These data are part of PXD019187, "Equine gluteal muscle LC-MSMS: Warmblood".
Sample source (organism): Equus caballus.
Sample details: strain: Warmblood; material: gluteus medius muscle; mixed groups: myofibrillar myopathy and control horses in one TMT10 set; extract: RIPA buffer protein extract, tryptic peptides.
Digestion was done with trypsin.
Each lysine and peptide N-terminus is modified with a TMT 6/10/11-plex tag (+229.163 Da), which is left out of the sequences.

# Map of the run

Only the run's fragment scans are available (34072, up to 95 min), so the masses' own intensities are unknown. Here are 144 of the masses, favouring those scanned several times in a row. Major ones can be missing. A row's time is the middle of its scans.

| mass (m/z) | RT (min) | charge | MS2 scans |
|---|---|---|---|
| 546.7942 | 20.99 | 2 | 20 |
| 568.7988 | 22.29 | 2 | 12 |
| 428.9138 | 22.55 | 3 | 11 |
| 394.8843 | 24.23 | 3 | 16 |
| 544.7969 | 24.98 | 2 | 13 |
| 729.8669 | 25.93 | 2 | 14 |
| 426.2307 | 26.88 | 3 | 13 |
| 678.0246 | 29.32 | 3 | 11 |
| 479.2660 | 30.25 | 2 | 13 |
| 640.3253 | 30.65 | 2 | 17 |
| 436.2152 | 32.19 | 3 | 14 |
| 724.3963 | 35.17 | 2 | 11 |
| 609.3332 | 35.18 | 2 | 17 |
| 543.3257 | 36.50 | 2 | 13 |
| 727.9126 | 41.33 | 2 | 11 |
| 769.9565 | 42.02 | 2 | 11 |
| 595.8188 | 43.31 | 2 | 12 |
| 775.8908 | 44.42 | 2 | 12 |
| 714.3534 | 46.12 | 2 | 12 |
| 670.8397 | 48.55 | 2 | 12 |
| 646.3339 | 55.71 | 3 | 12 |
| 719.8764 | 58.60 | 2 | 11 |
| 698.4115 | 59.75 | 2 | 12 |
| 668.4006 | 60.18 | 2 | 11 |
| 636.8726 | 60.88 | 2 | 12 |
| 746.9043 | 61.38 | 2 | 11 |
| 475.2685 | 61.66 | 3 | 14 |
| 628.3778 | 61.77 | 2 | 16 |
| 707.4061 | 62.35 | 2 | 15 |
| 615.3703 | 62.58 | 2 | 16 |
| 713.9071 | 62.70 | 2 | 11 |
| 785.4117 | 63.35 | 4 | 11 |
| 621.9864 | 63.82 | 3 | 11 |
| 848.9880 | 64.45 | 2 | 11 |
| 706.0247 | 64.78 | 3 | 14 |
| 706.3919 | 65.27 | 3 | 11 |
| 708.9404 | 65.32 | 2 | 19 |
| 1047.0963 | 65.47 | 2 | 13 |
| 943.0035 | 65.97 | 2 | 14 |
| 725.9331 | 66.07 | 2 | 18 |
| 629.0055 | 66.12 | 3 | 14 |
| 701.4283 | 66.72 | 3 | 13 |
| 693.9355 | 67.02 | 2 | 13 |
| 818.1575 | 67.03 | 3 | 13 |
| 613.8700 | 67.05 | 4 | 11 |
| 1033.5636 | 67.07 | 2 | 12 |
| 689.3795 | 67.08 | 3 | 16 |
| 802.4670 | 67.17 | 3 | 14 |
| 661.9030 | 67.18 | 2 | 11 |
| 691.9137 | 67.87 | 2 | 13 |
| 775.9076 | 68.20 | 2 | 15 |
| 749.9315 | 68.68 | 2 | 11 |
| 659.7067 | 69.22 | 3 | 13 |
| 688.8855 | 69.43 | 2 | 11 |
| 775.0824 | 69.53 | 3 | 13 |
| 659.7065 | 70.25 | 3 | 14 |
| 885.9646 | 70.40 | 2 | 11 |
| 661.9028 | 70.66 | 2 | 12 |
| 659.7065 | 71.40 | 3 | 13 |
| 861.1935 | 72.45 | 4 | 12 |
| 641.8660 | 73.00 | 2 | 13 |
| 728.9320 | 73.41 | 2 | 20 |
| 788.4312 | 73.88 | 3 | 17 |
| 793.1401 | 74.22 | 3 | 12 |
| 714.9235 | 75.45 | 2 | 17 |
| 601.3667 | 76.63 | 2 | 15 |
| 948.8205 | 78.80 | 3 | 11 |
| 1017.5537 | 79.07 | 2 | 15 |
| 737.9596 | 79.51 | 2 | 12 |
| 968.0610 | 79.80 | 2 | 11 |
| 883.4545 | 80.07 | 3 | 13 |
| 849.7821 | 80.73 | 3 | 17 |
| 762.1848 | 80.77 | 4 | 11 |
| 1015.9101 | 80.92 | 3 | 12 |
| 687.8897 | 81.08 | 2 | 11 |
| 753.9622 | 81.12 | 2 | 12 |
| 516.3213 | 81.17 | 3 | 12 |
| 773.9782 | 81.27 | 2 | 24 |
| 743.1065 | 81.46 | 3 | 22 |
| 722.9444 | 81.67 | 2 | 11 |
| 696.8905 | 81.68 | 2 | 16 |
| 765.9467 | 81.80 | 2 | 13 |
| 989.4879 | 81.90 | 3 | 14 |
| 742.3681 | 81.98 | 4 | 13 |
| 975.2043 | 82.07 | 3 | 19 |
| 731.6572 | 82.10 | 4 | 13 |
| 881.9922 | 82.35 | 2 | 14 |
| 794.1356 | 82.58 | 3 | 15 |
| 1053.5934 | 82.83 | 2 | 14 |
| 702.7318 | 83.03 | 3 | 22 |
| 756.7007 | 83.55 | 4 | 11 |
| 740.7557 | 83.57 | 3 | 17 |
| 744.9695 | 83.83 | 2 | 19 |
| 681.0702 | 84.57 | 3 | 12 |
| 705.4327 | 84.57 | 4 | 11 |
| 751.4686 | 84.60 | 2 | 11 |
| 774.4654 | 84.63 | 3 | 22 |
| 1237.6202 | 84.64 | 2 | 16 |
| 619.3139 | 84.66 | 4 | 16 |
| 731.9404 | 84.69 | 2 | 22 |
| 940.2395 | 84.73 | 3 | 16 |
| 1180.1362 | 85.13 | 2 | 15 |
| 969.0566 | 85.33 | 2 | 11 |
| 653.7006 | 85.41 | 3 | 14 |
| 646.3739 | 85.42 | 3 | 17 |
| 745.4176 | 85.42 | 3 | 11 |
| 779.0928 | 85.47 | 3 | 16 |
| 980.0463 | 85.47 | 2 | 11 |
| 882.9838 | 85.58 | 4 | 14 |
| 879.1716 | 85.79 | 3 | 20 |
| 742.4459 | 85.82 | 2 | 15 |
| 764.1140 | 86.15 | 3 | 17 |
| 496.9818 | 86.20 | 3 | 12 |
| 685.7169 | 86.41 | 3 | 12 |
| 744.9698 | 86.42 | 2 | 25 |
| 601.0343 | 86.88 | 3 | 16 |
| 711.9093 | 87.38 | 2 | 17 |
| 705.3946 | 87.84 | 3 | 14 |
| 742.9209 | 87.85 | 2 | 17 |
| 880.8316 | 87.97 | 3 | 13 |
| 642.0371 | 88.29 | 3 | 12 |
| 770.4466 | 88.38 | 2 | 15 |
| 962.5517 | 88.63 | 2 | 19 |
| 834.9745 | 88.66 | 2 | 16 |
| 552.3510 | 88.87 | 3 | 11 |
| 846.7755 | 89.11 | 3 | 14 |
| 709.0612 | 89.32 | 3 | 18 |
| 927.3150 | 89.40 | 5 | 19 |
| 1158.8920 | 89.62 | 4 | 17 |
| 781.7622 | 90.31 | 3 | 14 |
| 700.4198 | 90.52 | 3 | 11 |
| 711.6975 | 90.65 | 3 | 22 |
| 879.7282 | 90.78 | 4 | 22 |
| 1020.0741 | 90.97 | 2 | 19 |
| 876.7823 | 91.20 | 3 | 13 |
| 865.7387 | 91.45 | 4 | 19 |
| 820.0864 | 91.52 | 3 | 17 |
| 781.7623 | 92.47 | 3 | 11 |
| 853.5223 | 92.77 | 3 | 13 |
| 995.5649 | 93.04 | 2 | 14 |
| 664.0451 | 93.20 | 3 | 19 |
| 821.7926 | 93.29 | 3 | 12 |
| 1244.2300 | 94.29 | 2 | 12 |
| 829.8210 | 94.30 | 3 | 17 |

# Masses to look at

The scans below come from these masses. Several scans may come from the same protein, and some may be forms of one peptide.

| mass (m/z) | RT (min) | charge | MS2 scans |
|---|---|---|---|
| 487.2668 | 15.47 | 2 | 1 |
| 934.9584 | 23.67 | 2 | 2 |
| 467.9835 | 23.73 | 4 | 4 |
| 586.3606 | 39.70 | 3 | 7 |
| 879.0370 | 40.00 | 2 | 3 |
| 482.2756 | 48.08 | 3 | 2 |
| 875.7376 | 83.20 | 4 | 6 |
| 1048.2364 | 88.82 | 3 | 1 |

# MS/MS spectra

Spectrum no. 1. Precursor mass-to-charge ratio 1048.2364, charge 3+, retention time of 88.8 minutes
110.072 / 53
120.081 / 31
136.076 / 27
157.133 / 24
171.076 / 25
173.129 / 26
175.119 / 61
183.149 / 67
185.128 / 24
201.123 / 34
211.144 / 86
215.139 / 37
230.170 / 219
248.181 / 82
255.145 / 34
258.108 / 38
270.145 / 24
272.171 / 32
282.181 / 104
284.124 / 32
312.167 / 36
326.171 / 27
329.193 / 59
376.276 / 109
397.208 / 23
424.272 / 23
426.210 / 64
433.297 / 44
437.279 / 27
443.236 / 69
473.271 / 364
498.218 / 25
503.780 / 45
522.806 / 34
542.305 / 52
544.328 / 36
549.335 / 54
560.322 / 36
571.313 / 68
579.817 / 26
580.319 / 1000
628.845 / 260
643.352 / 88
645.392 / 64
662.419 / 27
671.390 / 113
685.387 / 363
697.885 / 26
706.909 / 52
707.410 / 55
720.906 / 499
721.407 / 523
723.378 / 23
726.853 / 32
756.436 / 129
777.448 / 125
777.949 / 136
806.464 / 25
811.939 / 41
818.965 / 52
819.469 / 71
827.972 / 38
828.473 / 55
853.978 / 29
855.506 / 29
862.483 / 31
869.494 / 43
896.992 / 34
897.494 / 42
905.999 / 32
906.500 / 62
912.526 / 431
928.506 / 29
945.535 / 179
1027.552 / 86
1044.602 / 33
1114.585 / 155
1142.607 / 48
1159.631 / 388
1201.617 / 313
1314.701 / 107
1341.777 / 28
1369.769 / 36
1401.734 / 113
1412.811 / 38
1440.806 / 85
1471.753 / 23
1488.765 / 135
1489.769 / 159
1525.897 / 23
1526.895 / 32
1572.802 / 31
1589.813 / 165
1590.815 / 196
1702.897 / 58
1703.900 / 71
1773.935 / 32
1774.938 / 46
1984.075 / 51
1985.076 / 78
Leading candidate: YRIPADVDPLAITSSLSSDGVLTVNGPR
Assignment confidence: 99%
Protein: Alpha-crystallin B chain (CRYAB, F6SYI2)
What each peak is:
y1 +R: 175.12
y2 +P: 272.17
y3 +G: 329.19
y4 +N: 443.24
y5 +V: 542.31
y6 +T: 643.35
y7 +L: 756.44
y8 +V: 855.51
y9 +G: 912.53
y10 +D: 1027.55
y11 +S: 1114.59
y12 +S: 1201.62
y13 +L: 1314.70
y14 +S: 1401.73
y15 +S: 1488.77
y16 +T: 1589.81
y17 +I: 1702.90
y18 +A: 1773.94
y20 +PL: 1984.08
b2 +YR: 549.34
b3 +I: 662.42
b6 +PAD: 945.54
b6++: 473.27
b7 +V: 1044.60
b7++: 522.81
b8 +D: 1159.63
b8++: 580.32
b9++ +P: 628.85
b10 +L: 1369.77
b10++: 685.39
b11 +A: 1440.81
b11++: 720.91
b12++ +I: 777.45
b13++ +T: 827.97
y2-NH3: 255.15
y3-NH3: 312.17
y4-NH3: 426.21
b3-NH3: 645.39
b6-NH3: 928.51
b8-NH3: 1142.61
b8-H2O++: 571.31
b13-H2O++: 818.97
b14-H2O++: 862.48
b15-H2O++: 906.00
a10: 1341.78
a11: 1412.81
internal LA-CO: 157.13
internal SL-CO: 173.13
internal IP-CO: 183.15
internal LA: 185.13
internal SL: 201.12
internal IP: 211.14
internal IT: 215.14
internal IPA: 282.18
internal PAD: 284.12
internal DPL: 326.17
internal IPAD: 397.21
internal PADVD: 498.22
imm(Y): 136.08
cleaved tag: 230.17
b11++ M+1: 721.41
b12++ M+1: 777.95
b13-H2O++ M+1: 819.47
b13++ M+1: 828.47
b15-H2O++ M+1: 906.50
y15 M+1: 1489.77
y16 M+1: 1590.82
y17 M+1: 1703.90
y18 M+1: 1774.94
y20 M+1: 1985.08

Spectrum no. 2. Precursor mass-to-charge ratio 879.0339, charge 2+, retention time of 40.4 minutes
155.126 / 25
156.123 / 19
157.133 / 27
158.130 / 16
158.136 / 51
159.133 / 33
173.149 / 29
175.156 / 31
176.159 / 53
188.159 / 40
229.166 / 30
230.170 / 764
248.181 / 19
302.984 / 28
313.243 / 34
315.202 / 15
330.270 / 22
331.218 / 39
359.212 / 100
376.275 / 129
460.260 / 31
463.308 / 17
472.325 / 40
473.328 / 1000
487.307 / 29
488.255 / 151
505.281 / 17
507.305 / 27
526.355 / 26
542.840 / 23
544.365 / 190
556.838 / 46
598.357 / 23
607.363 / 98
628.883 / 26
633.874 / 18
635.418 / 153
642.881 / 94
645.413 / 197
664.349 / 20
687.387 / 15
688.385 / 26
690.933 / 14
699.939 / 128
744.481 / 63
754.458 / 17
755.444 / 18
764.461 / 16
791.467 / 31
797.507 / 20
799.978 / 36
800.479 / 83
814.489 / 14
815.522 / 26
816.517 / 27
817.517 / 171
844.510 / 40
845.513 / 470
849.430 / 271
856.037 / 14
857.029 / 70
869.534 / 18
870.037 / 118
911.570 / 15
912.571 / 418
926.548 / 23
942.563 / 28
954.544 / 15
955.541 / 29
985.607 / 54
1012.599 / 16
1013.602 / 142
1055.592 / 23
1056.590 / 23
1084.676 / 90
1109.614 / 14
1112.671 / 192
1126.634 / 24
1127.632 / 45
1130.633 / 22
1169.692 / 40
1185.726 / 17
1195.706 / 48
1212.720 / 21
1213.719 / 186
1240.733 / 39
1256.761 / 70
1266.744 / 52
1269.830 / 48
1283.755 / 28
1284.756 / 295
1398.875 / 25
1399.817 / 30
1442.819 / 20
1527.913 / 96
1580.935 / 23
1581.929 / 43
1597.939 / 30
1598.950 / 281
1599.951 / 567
Leading candidate: EEKPAVTAPK
Assignment confidence: 99%
Protein: Alpha-crystallin B chain (CRYAB, F6SYI2)
What each peak is:
y1 +K: 376.28
y2 +P: 473.33
y3 +A: 544.37
y4 +T: 645.41
y5 +V: 744.48
y6 +A: 815.52
y7 +P: 912.57
y8 +K: 1269.83
y8++: 635.42
y9 +E: 1398.88
y9++: 699.94
b1 +E: 359.21
b2 +E: 488.26
b3 +K: 845.51
b4 +P: 942.56
b5 +A: 1013.60
b5++: 507.31
b6 +V: 1112.67
b6++: 556.84
b7 +T: 1213.72
b7++: 607.36
b8 +A: 1284.76
b8++: 642.88
y3-H2O: 526.36
y6-H2O: 797.51
y9-H2O++: 690.93
b7-H2O: 1195.71
b7-H2O++: 598.36
b8-H2O: 1266.74
b8-H2O++: 633.87
a1: 331.22
a2: 460.26
a3: 817.52
a5: 985.61
a6: 1084.68
a7: 1185.73
a8: 1256.76
precursor-H2O++: 870.04
internal EK: 487.31
cleaved tag: 230.17

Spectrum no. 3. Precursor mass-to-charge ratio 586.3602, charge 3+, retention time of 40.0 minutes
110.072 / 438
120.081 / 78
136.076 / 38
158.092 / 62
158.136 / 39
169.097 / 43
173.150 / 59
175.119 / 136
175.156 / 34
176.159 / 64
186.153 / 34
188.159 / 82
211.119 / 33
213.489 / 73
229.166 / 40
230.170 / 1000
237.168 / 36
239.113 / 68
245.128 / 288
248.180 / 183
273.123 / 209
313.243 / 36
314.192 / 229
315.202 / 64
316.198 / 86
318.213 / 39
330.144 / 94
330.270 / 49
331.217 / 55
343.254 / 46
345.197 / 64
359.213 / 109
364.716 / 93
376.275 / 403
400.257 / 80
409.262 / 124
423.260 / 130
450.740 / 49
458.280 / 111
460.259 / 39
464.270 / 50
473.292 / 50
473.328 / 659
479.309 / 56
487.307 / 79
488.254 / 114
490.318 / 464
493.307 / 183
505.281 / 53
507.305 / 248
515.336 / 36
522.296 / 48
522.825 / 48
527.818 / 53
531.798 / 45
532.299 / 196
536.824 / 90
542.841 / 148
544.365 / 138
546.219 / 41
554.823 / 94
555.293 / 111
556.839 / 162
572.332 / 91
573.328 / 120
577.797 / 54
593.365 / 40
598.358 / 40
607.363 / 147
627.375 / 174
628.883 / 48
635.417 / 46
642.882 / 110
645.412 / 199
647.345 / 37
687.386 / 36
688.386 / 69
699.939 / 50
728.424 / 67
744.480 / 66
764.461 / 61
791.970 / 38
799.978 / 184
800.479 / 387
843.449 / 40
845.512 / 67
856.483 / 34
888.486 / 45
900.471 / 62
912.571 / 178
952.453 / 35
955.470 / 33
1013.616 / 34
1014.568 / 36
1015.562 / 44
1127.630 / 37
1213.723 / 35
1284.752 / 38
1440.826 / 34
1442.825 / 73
The same neutral mass as scan 2, at another charge and at about the same time. Recurring here: scan 2's y1, y2, y3, y4, y5, y7, y8++ and y9++.
Leading candidate: EEKPAVTAPK
Assignment confidence: 99%
Protein: Alpha-crystallin B chain (CRYAB, F6SYI2)
What each peak is:
y1 +K: 376.28
y2 +P: 473.33
y2++: 237.17
y3 +A: 544.37
y4 +T: 645.41
y5 +V: 744.48
y7 +PA: 912.57
y8++ +K: 635.42
y9++ +E: 699.94
b1 +E: 359.21
b2 +E: 488.25
b3 +K: 845.51
b3++: 423.26
b5++ +PA: 507.31
b6++ +V: 556.84
b7 +T: 1213.72
b7++: 607.36
b8 +A: 1284.75
b8++: 642.88
b7-H2O++: 598.36
a1: 331.22
a2: 460.26
cleaved tag: 230.17

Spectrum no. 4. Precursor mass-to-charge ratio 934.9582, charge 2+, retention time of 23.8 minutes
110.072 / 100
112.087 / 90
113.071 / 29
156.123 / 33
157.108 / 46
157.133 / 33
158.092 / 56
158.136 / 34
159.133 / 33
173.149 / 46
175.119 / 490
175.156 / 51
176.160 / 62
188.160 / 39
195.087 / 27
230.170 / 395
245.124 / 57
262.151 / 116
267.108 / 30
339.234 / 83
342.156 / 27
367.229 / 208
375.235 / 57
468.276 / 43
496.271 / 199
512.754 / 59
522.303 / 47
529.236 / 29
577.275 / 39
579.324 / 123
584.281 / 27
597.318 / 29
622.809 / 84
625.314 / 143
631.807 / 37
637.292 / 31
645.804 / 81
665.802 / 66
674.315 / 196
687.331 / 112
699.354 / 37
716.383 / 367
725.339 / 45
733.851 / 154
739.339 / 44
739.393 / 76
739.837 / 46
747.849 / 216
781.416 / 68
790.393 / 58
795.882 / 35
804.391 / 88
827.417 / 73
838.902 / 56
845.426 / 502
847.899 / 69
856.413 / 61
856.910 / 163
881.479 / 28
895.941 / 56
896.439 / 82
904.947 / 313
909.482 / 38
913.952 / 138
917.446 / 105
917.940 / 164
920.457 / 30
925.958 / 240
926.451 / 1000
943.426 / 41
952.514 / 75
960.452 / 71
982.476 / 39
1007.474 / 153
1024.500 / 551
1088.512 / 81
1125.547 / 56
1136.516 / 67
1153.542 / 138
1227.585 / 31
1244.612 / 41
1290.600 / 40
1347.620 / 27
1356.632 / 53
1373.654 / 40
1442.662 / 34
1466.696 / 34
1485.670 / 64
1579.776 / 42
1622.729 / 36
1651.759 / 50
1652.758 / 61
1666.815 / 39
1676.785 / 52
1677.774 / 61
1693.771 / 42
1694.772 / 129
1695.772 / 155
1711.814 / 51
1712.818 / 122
Leading candidate: HEERQDEHGFISR
Assignment confidence: 99%
Protein: Alpha-crystallin B chain (CRYAB, F6SYI2)
What each peak is:
y1 +R: 175.12
y2 +S: 262.15
y3 +I: 375.24
y4 +F: 522.30
y5 +G: 579.32
y6 +H: 716.38
y7 +E: 845.43
y8 +D: 960.45
y9 +Q: 1088.51
y10 +R: 1244.61
y10++: 622.81
y11 +E: 1373.65
y11++: 687.33
b1 +H: 367.23
b2 +E: 496.27
b3 +E: 625.31
b4 +R: 781.42
b6 +QD: 1024.50
b6++: 512.75
b7 +E: 1153.54
b7++: 577.28
b8 +H: 1290.60
b8++: 645.80
b9 +G: 1347.62
b9++: 674.32
b10++ +F: 747.85
b11++ +I: 804.39
b12++ +S: 847.90
y1-H2O: 157.11
y1-NH3: 158.09
y2-NH3: 245.12
y6-NH3: 699.35
y7-H2O: 827.42
y8-NH3: 943.43
y10-NH3: 1227.59
y11-NH3: 1356.63
y12-NH3: 1485.67
b6-NH3: 1007.47
b7-NH3: 1136.52
b8-NH3++: 637.29
b9-NH3++: 665.80
b10-NH3++: 739.34
b11-NH3++: 795.88
b12-H2O: 1676.79
b12-NH3: 1677.77
b12-H2O++: 838.90
a1: 339.23
a2: 468.28
a3: 597.32
a7: 1125.55
precursor-H2O++: 925.96
precursor-NH3++: 926.45
internal HG: 195.09
internal EH: 267.11
internal HGF: 342.16
internal ERQD: 529.24
imm(H): 110.07
imm(R-NH3): 112.09
cleaved tag: 230.17
b10-NH3++ M+1: 739.84

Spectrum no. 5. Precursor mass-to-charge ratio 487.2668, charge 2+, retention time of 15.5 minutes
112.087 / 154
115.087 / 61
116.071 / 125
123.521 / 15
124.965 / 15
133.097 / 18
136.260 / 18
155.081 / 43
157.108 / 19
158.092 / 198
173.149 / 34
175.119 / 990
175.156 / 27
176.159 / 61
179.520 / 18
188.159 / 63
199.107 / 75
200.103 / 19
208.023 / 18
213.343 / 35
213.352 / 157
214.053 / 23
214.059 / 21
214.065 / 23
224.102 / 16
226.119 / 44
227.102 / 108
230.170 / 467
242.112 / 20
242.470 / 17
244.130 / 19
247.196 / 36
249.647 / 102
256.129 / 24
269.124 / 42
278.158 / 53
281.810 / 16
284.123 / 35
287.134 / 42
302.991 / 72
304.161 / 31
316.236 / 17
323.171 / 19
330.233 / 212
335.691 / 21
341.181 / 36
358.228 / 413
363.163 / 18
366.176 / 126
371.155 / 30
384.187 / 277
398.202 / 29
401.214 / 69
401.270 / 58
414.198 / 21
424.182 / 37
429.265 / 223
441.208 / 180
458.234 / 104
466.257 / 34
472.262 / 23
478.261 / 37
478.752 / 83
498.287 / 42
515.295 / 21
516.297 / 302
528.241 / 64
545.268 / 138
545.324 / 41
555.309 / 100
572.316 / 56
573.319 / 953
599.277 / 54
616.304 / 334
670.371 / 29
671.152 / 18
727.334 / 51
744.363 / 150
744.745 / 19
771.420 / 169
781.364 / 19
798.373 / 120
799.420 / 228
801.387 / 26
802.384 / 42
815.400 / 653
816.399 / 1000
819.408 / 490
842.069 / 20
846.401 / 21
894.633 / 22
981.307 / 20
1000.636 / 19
Leading candidate: QASGPER
Assignment confidence: 99%
Protein: Alpha-crystallin B chain (CRYAB, F6SYI2)
What each peak is:
y1 +R: 175.12
y2 +E: 304.16
y3 +P: 401.21
y4 +G: 458.23
y5 +S: 545.27
y6 +A: 616.30
b1 +Q: 358.23
b2 +A: 429.27
b3 +S: 516.30
b4 +G: 573.32
b5 +P: 670.37
b6 +E: 799.42
y1-H2O: 157.11
y1-NH3: 158.09
y2-NH3: 287.13
y3-NH3: 384.19
y4-NH3: 441.21
y5-NH3: 528.24
y6-NH3: 599.28
b3-H2O: 498.29
b4-H2O: 555.31
a1: 330.23
a2: 401.27
a4: 545.32
a6: 771.42
precursor-H2O++: 478.26
precursor-NH3++: 478.75
internal GP: 155.08
internal PE-CO: 199.11
internal SGP-H2O: 224.10
internal PE: 227.10
internal SGP: 242.11
internal GPE: 284.12
internal SGPE: 371.16
imm(R-NH3): 112.09
cleaved tag: 230.17

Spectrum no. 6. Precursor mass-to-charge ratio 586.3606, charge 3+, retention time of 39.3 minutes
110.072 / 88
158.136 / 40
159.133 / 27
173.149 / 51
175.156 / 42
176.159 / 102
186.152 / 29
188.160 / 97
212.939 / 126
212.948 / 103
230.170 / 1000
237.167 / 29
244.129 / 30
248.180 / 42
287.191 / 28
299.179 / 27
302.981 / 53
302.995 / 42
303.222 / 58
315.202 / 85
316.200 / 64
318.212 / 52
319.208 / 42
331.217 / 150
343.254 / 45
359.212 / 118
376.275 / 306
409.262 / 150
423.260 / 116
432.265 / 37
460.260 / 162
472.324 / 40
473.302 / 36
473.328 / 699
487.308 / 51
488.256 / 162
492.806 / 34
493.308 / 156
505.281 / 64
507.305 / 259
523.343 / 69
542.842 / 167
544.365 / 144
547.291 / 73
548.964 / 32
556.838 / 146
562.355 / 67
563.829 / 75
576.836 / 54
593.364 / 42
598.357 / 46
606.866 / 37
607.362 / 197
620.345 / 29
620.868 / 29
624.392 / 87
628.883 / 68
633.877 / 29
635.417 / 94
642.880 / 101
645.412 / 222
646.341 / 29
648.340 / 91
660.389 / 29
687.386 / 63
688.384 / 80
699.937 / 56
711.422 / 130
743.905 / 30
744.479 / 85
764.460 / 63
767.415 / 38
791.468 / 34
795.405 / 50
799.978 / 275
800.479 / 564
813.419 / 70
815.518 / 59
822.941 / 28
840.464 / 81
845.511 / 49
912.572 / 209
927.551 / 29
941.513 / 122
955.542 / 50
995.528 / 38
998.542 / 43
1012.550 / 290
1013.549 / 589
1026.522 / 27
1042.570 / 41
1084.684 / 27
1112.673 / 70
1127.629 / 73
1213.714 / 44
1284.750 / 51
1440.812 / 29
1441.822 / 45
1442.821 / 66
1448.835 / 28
Same precursor as scan 3. The peaks in common include scan 3's y2, y2++, y3, y4, y5, y7, y8++ and y9++.
Leading candidate: EEKPAVTAPK
Assignment confidence: 99%
Protein: Alpha-crystallin B chain (CRYAB, F6SYI2)
What each peak is:
y1 +K: 376.28
y2 +P: 473.33
y2++: 237.17
y3 +A: 544.37
y4 +T: 645.41
y5 +V: 744.48
y6 +A: 815.52
y7 +P: 912.57
y8++ +K: 635.42
y9++ +E: 699.94
b1 +E: 359.21
b2 +E: 488.26
b3 +K: 845.51
b3++: 423.26
b5++ +PA: 507.31
b6 +V: 1112.67
b6++: 556.84
b7 +T: 1213.71
b7++: 607.36
b8 +A: 1284.75
b8++: 642.88
b7-H2O++: 598.36
b8-H2O++: 633.88
a1: 331.22
a2: 460.26
cleaved tag: 230.17

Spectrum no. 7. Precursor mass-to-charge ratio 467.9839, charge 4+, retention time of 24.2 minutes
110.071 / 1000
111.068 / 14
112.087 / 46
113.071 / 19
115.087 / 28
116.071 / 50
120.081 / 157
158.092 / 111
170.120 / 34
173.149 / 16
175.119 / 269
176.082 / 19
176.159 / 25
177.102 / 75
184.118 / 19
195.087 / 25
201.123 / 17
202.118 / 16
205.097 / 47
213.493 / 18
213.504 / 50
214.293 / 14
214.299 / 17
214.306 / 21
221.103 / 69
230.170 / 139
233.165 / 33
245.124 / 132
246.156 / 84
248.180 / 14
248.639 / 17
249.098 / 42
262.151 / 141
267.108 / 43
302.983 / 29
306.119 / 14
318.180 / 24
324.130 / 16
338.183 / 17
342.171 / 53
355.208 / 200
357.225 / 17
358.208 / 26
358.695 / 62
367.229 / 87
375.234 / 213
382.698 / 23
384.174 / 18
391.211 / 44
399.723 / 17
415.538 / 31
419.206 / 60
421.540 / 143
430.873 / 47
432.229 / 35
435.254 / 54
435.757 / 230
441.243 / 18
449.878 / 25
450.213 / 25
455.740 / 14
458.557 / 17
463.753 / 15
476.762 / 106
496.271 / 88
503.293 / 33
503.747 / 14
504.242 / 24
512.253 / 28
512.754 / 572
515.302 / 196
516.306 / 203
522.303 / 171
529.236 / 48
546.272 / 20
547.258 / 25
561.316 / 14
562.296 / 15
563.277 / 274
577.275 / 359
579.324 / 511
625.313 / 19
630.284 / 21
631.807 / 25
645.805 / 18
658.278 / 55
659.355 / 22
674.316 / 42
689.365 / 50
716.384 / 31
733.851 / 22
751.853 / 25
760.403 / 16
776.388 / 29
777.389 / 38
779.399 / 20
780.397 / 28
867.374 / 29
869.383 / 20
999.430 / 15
Same neutral mass as scan 4, at another charge and at about the same time. Shared peaks include scan 4's b8++, b9++, y1, y2, y3, y4, y5 and y6.
Leading candidate: HEERQDEHGFISR
Assignment confidence: 99%
Protein: Alpha-crystallin B chain (CRYAB, F6SYI2)
What each peak is:
y1 +R: 175.12
y2 +S: 262.15
y3 +I: 375.23
y4 +F: 522.30
y5 +G: 579.32
y6 +H: 716.38
y6++: 358.70
y10+++: 415.54
y11+++ +E: 458.56
y12++ +E: 751.85
b1 +H: 367.23
b1++: 184.12
b2 +E: 496.27
b2++: 248.64
b3 +E: 625.31
b4++ +R: 391.21
b6++ +QD: 512.75
b6+++: 342.17
b7++ +E: 577.28
b8++ +H: 645.81
b8+++: 430.87
b9++ +G: 674.32
b9+++: 449.88
y1-NH3: 158.09
y2-NH3: 245.12
y3-H2O: 357.23
y3-NH3: 358.21
y5-H2O: 561.32
y5-NH3: 562.30
b4-NH3++: 382.70
b6-H2O++: 503.75
b6-NH3++: 504.24
internal GF-CO: 177.10
internal HG: 195.09
internal IS: 201.12
internal GF: 205.10
internal EH-H2O: 249.10
internal EH: 267.11
internal EHG-H2O: 306.12
internal GFI: 318.18
internal EHG: 324.13
internal ERQD: 529.24
imm(H): 110.07
imm(R-NH3): 112.09
imm(F): 120.08
cleaved tag: 230.17
b9+++ M+1: 450.21

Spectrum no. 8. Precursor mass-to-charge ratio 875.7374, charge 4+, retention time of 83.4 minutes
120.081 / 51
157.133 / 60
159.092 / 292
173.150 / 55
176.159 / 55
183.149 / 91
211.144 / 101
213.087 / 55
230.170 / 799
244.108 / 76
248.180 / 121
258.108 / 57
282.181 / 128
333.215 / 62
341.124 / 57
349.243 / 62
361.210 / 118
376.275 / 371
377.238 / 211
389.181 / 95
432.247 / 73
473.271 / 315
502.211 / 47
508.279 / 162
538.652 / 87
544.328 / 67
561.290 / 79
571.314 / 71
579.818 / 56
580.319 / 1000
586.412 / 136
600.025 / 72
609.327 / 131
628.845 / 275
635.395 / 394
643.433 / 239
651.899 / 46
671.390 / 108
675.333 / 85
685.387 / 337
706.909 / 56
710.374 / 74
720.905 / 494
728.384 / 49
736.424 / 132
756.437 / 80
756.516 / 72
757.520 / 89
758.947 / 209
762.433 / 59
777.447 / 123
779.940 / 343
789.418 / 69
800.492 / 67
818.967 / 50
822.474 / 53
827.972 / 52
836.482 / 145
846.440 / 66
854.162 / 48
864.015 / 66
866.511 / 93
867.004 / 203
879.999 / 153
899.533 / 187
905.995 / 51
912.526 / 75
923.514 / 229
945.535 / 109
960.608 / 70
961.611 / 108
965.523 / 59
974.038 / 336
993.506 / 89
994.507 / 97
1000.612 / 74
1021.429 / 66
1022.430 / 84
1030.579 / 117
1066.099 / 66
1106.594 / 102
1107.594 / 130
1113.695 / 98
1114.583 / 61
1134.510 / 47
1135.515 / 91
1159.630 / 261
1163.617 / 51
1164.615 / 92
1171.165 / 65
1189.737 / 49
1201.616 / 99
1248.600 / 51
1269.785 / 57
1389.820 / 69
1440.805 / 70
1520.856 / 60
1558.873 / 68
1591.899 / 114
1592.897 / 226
Relative to scan 1, the neutral mass is about 357.23 Da heavier. The peaks in common include scan 1's b8, b8++, b9++, b10++, b11, b11++, b12++ and b13++. Moved by the same mass: that scan's y9 to 1269.79 (y10 here), y12 to 1558.87 (y13 here).
Leading candidate: YRIPADVDPLAITSSLSSDGVLTVNGPRK
Assignment confidence: 99%
Protein: Alpha-crystallin B chain (CRYAB, F6SYI2)
What each peak is:
y1 +K: 376.28
y5: 800.49
y7 +TV: 1000.61
y8 +L: 1113.70
y10 +GV: 1269.79
y10++: 635.40
y12++ +SD: 736.42
y13 +S: 1558.87
y13++: 779.94
y14++ +L: 836.48
y15++ +S: 880.00
y16++ +S: 923.51
y17++ +T: 974.04
y18++ +I: 1030.58
y19++ +A: 1066.10
y21++ +PL: 1171.17
b6: 945.54
b6++: 473.27
b8 +VD: 1159.63
b8++: 580.32
b9++ +P: 628.85
b10++ +L: 685.39
b11 +A: 1440.81
b11++: 720.91
b12++ +I: 777.45
b13++ +T: 827.97
y17-NH3++: 965.52
b8-H2O++: 571.31
b13-H2O++: 818.97
b15-H2O++: 906.00
internal IP-CO: 183.15
internal IP: 211.14
internal DP: 213.09
internal IPA: 282.18
cleaved tag: 230.17
Probable co-eluting peptide: MAENLGFLGPLK (2+, m/z 874.51): b2 432.25, b3 561.29, y3 586.41, y4 643.43, b4 675.33, y5 756.52, y7 960.61

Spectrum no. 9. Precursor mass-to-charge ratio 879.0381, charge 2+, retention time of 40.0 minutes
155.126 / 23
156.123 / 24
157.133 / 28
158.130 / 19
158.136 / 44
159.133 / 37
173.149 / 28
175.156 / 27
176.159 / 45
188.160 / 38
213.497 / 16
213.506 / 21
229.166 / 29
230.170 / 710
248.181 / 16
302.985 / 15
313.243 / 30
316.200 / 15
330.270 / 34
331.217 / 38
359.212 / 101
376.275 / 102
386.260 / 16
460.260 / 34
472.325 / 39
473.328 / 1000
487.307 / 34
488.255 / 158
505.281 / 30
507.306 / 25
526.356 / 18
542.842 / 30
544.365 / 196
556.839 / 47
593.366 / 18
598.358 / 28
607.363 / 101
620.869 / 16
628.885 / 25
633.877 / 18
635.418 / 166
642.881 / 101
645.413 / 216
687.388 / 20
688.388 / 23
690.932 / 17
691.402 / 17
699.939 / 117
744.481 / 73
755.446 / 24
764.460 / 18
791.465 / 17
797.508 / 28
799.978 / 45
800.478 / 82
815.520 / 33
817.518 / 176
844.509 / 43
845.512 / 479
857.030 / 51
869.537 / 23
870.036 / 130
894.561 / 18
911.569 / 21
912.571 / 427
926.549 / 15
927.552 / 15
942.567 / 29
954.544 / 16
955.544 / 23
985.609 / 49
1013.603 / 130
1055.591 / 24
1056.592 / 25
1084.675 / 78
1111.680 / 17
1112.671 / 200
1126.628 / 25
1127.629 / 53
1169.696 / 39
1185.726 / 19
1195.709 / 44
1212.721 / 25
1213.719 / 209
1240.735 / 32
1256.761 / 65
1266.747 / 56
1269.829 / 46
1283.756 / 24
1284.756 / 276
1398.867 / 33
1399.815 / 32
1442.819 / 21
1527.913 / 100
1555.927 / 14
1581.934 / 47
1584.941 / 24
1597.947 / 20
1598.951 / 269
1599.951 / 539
Same neutral mass as scan 6, at another charge. The peaks in common include that scan's y2, y3, y4, y5, y6, y7, y8++ and y9++.
Leading candidate: EEKPAVTAPK
Assignment confidence: 99%
Protein: Alpha-crystallin B chain (CRYAB, F6SYI2)
What each peak is:
y1 +K: 376.28
y2 +P: 473.33
y3 +A: 544.37
y4 +T: 645.41
y5 +V: 744.48
y6 +A: 815.52
y7 +P: 912.57
y8 +K: 1269.83
y8++: 635.42
y9 +E: 1398.87
y9++: 699.94
b1 +E: 359.21
b2 +E: 488.26
b3 +K: 845.51
b4 +P: 942.57
b5 +A: 1013.60
b5++: 507.31
b6 +V: 1112.67
b6++: 556.84
b7 +T: 1213.72
b7++: 607.36
b8 +A: 1284.76
b8++: 642.88
b9++ +P: 691.40
y3-H2O: 526.36
y6-H2O: 797.51
y7-H2O: 894.56
y9-H2O++: 690.93
b7-H2O: 1195.71
b7-H2O++: 598.36
b8-H2O: 1266.75
b8-H2O++: 633.88
a1: 331.22
a2: 460.26
a3: 817.52
a5: 985.61
a6: 1084.68
a7: 1185.73
a8: 1256.76
precursor-H2O++: 870.04
internal EK: 487.31
cleaved tag: 230.17

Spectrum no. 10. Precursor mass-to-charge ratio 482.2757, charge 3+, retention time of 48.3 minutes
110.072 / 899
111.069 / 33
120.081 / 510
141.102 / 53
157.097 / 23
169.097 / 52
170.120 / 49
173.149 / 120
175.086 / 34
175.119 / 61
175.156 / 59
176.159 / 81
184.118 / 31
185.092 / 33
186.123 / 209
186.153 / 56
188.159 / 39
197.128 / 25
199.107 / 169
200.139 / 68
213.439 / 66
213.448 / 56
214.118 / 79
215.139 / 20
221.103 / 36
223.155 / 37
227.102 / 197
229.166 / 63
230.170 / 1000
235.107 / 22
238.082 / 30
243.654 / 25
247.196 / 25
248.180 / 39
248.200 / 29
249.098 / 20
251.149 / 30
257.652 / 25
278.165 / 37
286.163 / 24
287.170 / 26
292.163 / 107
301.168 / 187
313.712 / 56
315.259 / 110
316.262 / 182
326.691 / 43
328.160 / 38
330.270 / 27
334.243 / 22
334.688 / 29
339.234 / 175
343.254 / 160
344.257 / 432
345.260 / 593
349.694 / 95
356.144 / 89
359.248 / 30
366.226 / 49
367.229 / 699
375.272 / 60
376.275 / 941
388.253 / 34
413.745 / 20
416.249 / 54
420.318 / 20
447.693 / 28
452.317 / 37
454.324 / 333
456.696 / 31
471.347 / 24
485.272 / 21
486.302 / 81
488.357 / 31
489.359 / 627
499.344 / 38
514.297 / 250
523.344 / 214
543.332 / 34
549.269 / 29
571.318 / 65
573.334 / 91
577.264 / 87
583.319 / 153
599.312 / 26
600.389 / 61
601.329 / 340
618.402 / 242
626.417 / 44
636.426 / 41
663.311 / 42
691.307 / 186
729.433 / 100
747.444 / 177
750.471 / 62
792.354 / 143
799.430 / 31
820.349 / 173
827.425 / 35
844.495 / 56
Leading candidate: HFSPEELK
Assignment confidence: 99%
Protein: Alpha-crystallin B chain (CRYAB, F6SYI2)
What each peak is:
y1 +K: 376.28
y2 +L: 489.36
y3 +E: 618.40
y4 +E: 747.44
y5 +P: 844.50
b1 +H: 367.23
b1++: 184.12
b2 +F: 514.30
b2++: 257.65
b3 +S: 601.33
b3++: 301.17
b4++ +P: 349.69
b5 +E: 827.43
y1-NH3: 359.25
y2-H2O: 471.35
y3-H2O: 600.39
y4-H2O: 729.43
y5-H2O++: 413.75
b3-H2O: 583.32
b3-H2O++: 292.16
a1: 339.23
a2: 486.30
a3: 573.33
a5: 799.43
internal SP-CO: 157.10
internal SP: 185.09
internal PE-CO: 199.11
internal PE: 227.10
internal FS: 235.11
internal PEE: 356.14
imm(H): 110.07
imm(F): 120.08
cleaved tag: 230.17

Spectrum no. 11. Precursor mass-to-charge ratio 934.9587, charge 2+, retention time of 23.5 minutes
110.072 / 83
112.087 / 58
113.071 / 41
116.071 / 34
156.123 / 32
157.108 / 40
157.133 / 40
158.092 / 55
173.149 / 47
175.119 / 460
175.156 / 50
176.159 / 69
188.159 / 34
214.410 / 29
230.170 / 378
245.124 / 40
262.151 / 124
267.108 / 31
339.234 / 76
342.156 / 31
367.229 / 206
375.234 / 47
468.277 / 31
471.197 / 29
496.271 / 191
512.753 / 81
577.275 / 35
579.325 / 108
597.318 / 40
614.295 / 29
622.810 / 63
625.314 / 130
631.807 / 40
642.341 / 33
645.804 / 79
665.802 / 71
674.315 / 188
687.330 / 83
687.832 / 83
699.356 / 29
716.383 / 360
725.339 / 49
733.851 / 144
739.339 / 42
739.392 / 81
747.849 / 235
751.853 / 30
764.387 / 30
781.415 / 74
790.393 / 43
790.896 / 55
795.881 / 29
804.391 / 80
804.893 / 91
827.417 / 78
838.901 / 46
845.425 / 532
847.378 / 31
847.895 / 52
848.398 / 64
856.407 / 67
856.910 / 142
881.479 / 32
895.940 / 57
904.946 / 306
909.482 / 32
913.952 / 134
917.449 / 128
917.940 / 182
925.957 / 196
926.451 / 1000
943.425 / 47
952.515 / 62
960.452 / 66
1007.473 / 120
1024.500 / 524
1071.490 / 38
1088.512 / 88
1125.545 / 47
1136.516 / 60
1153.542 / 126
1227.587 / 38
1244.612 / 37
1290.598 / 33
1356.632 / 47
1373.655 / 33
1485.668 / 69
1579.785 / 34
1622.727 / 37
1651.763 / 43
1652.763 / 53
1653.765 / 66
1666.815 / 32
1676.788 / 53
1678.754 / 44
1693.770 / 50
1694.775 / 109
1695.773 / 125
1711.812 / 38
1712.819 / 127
Same precursor as scan 4 and at about the same time. The peaks in common include that scan's y6, y7, y8, y9, y10, y10++, y11 and y11++.
Leading candidate: HEERQDEHGFISR
Assignment confidence: 99%
Protein: Alpha-crystallin B chain (CRYAB, F6SYI2)
What each peak is:
y1 +R: 175.12
y2 +S: 262.15
y3 +I: 375.23
y5 +GF: 579.33
y6 +H: 716.38
y7 +E: 845.43
y8 +D: 960.45
y9 +Q: 1088.51
y10 +R: 1244.61
y10++: 622.81
y11 +E: 1373.66
y11++: 687.33
y12++ +E: 751.85
b1 +H: 367.23
b2 +E: 496.27
b3 +E: 625.31
b4 +R: 781.42
b6 +QD: 1024.50
b6++: 512.75
b7 +E: 1153.54
b7++: 577.28
b8 +H: 1290.60
b8++: 645.80
b9++ +G: 674.32
b10++ +F: 747.85
b11++ +I: 804.39
y1-H2O: 157.11
y1-NH3: 158.09
y2-NH3: 245.12
y6-NH3: 699.36
y7-H2O: 827.42
y8-NH3: 943.43
y9-NH3: 1071.49
y10-NH3: 1227.59
y10-NH3++: 614.30
y11-NH3: 1356.63
y12-NH3: 1485.67
b4-NH3: 764.39
b6-NH3: 1007.47
b7-NH3: 1136.52
b9-NH3++: 665.80
b10-NH3++: 739.34
b11-NH3++: 795.88
b12-H2O: 1676.79
b12-H2O++: 838.90
a1: 339.23
a2: 468.28
a3: 597.32
a7: 1125.55
precursor-H2O++: 925.96
precursor-NH3++: 926.45
internal EH: 267.11
internal HGF: 342.16
internal EHGF: 471.20
imm(H): 110.07
imm(R-NH3): 112.09
cleaved tag: 230.17
y11++ M+1: 687.83
b11++ M+1: 804.89

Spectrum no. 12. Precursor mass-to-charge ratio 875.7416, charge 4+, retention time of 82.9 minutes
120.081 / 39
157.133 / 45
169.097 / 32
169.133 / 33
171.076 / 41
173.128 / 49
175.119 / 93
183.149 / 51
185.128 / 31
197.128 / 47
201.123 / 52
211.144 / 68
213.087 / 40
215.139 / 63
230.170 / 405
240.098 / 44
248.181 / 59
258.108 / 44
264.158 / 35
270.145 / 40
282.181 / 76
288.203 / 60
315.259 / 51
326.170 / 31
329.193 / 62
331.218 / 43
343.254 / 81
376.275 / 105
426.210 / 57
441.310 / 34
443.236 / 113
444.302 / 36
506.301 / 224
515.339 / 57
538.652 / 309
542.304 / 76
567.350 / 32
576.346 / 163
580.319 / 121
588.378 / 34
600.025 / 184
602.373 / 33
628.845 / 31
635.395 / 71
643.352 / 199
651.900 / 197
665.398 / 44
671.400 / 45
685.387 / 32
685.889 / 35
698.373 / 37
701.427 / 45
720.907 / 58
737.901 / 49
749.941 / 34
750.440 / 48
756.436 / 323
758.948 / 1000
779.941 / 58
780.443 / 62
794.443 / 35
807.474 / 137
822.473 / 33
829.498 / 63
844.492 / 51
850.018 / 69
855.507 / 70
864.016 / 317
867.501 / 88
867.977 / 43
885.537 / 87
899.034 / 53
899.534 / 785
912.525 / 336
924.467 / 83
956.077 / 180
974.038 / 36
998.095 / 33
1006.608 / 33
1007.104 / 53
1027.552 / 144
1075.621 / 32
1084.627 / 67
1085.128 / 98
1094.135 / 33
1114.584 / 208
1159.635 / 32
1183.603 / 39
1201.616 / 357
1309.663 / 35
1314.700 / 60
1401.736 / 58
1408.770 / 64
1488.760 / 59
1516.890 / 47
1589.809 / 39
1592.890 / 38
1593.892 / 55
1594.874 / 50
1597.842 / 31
Against scan 1, the neutral mass is about 357.25 Da heavier. Recurring here: that scan's y9, y10, y11, y12, y13, y14, y15 and y16. Shifted by that mass, divided by the ion's charge: that scan's b6++ to 651.90 (b7++ here), b7++ to 701.43 (b8++ here), b8 to 1516.89 (b9 here), b8++ to 758.95 (b9++ here), b9++ to 807.47 (b10++ here).
Leading candidate: KYRIPADVDPLAITSSLSSDGVLTVNGPR
Assignment confidence: 99%
Protein: Alpha-crystallin B chain (CRYAB, F6SYI2)
What each peak is:
y1 +R: 175.12
y3 +GP: 329.19
y4 +N: 443.24
y5 +V: 542.30
y6 +T: 643.35
y7 +L: 756.44
y8 +V: 855.51
y9 +G: 912.53
y10 +D: 1027.55
y11 +S: 1114.58
y12 +S: 1201.62
y13 +L: 1314.70
y14 +S: 1401.74
y15 +S: 1488.76
y16 +T: 1589.81
b7++: 651.90
b8++ +V: 701.43
b9 +D: 1516.89
b9++: 758.95
b9+++: 506.30
b10++ +P: 807.47
b10+++: 538.65
b11++ +L: 864.02
b11+++: 576.35
b12++ +A: 899.53
b12+++: 600.03
b13++ +I: 956.08
b14++ +T: 1006.61
b14+++: 671.40
y4-NH3: 426.21
y12-H2O: 1183.60
b9-H2O++: 749.94
b9-NH3++: 750.44
b14-NH3++: 998.10
b16-H2O++: 1084.63
b16-NH3++: 1085.13
internal LA-CO: 157.13
internal PA: 169.10
internal SL-CO: 173.13
internal IP-CO: 183.15
internal LA: 185.13
internal IT-H2O: 197.13
internal SL: 201.12
internal IP: 211.14
internal DP: 213.09
internal IT: 215.14
internal IPA: 282.18
internal DPL: 326.17
cleaved tag: 230.17
b14++ M+1: 1007.10

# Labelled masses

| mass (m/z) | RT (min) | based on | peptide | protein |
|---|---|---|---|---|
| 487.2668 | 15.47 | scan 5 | QASGPER | CRYAB |
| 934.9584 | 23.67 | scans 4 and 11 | HEERQDEHGFISR | CRYAB |
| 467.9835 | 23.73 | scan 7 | HEERQDEHGFISR | CRYAB |
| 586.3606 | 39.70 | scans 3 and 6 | EEKPAVTAPK | CRYAB |
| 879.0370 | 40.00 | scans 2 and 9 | EEKPAVTAPK | CRYAB |
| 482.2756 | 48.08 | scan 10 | HFSPEELK | CRYAB |
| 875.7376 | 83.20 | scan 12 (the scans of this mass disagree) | KYRIPADVDPLAITSSLSSDGVLTVNGPR | CRYAB |
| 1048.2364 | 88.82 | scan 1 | YRIPADVDPLAITSSLSSDGVLTVNGPR | CRYAB |

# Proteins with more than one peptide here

- Scans 1, 2, 3, 4, 5, 6, 7, 8, 9, 10, 11 and 12: 7 peptides of Alpha-crystallin B chain (CRYAB, F6SYI2). These scans cover residues 83-90, 97-109, 114-150 and 157-166 of its 167 residues.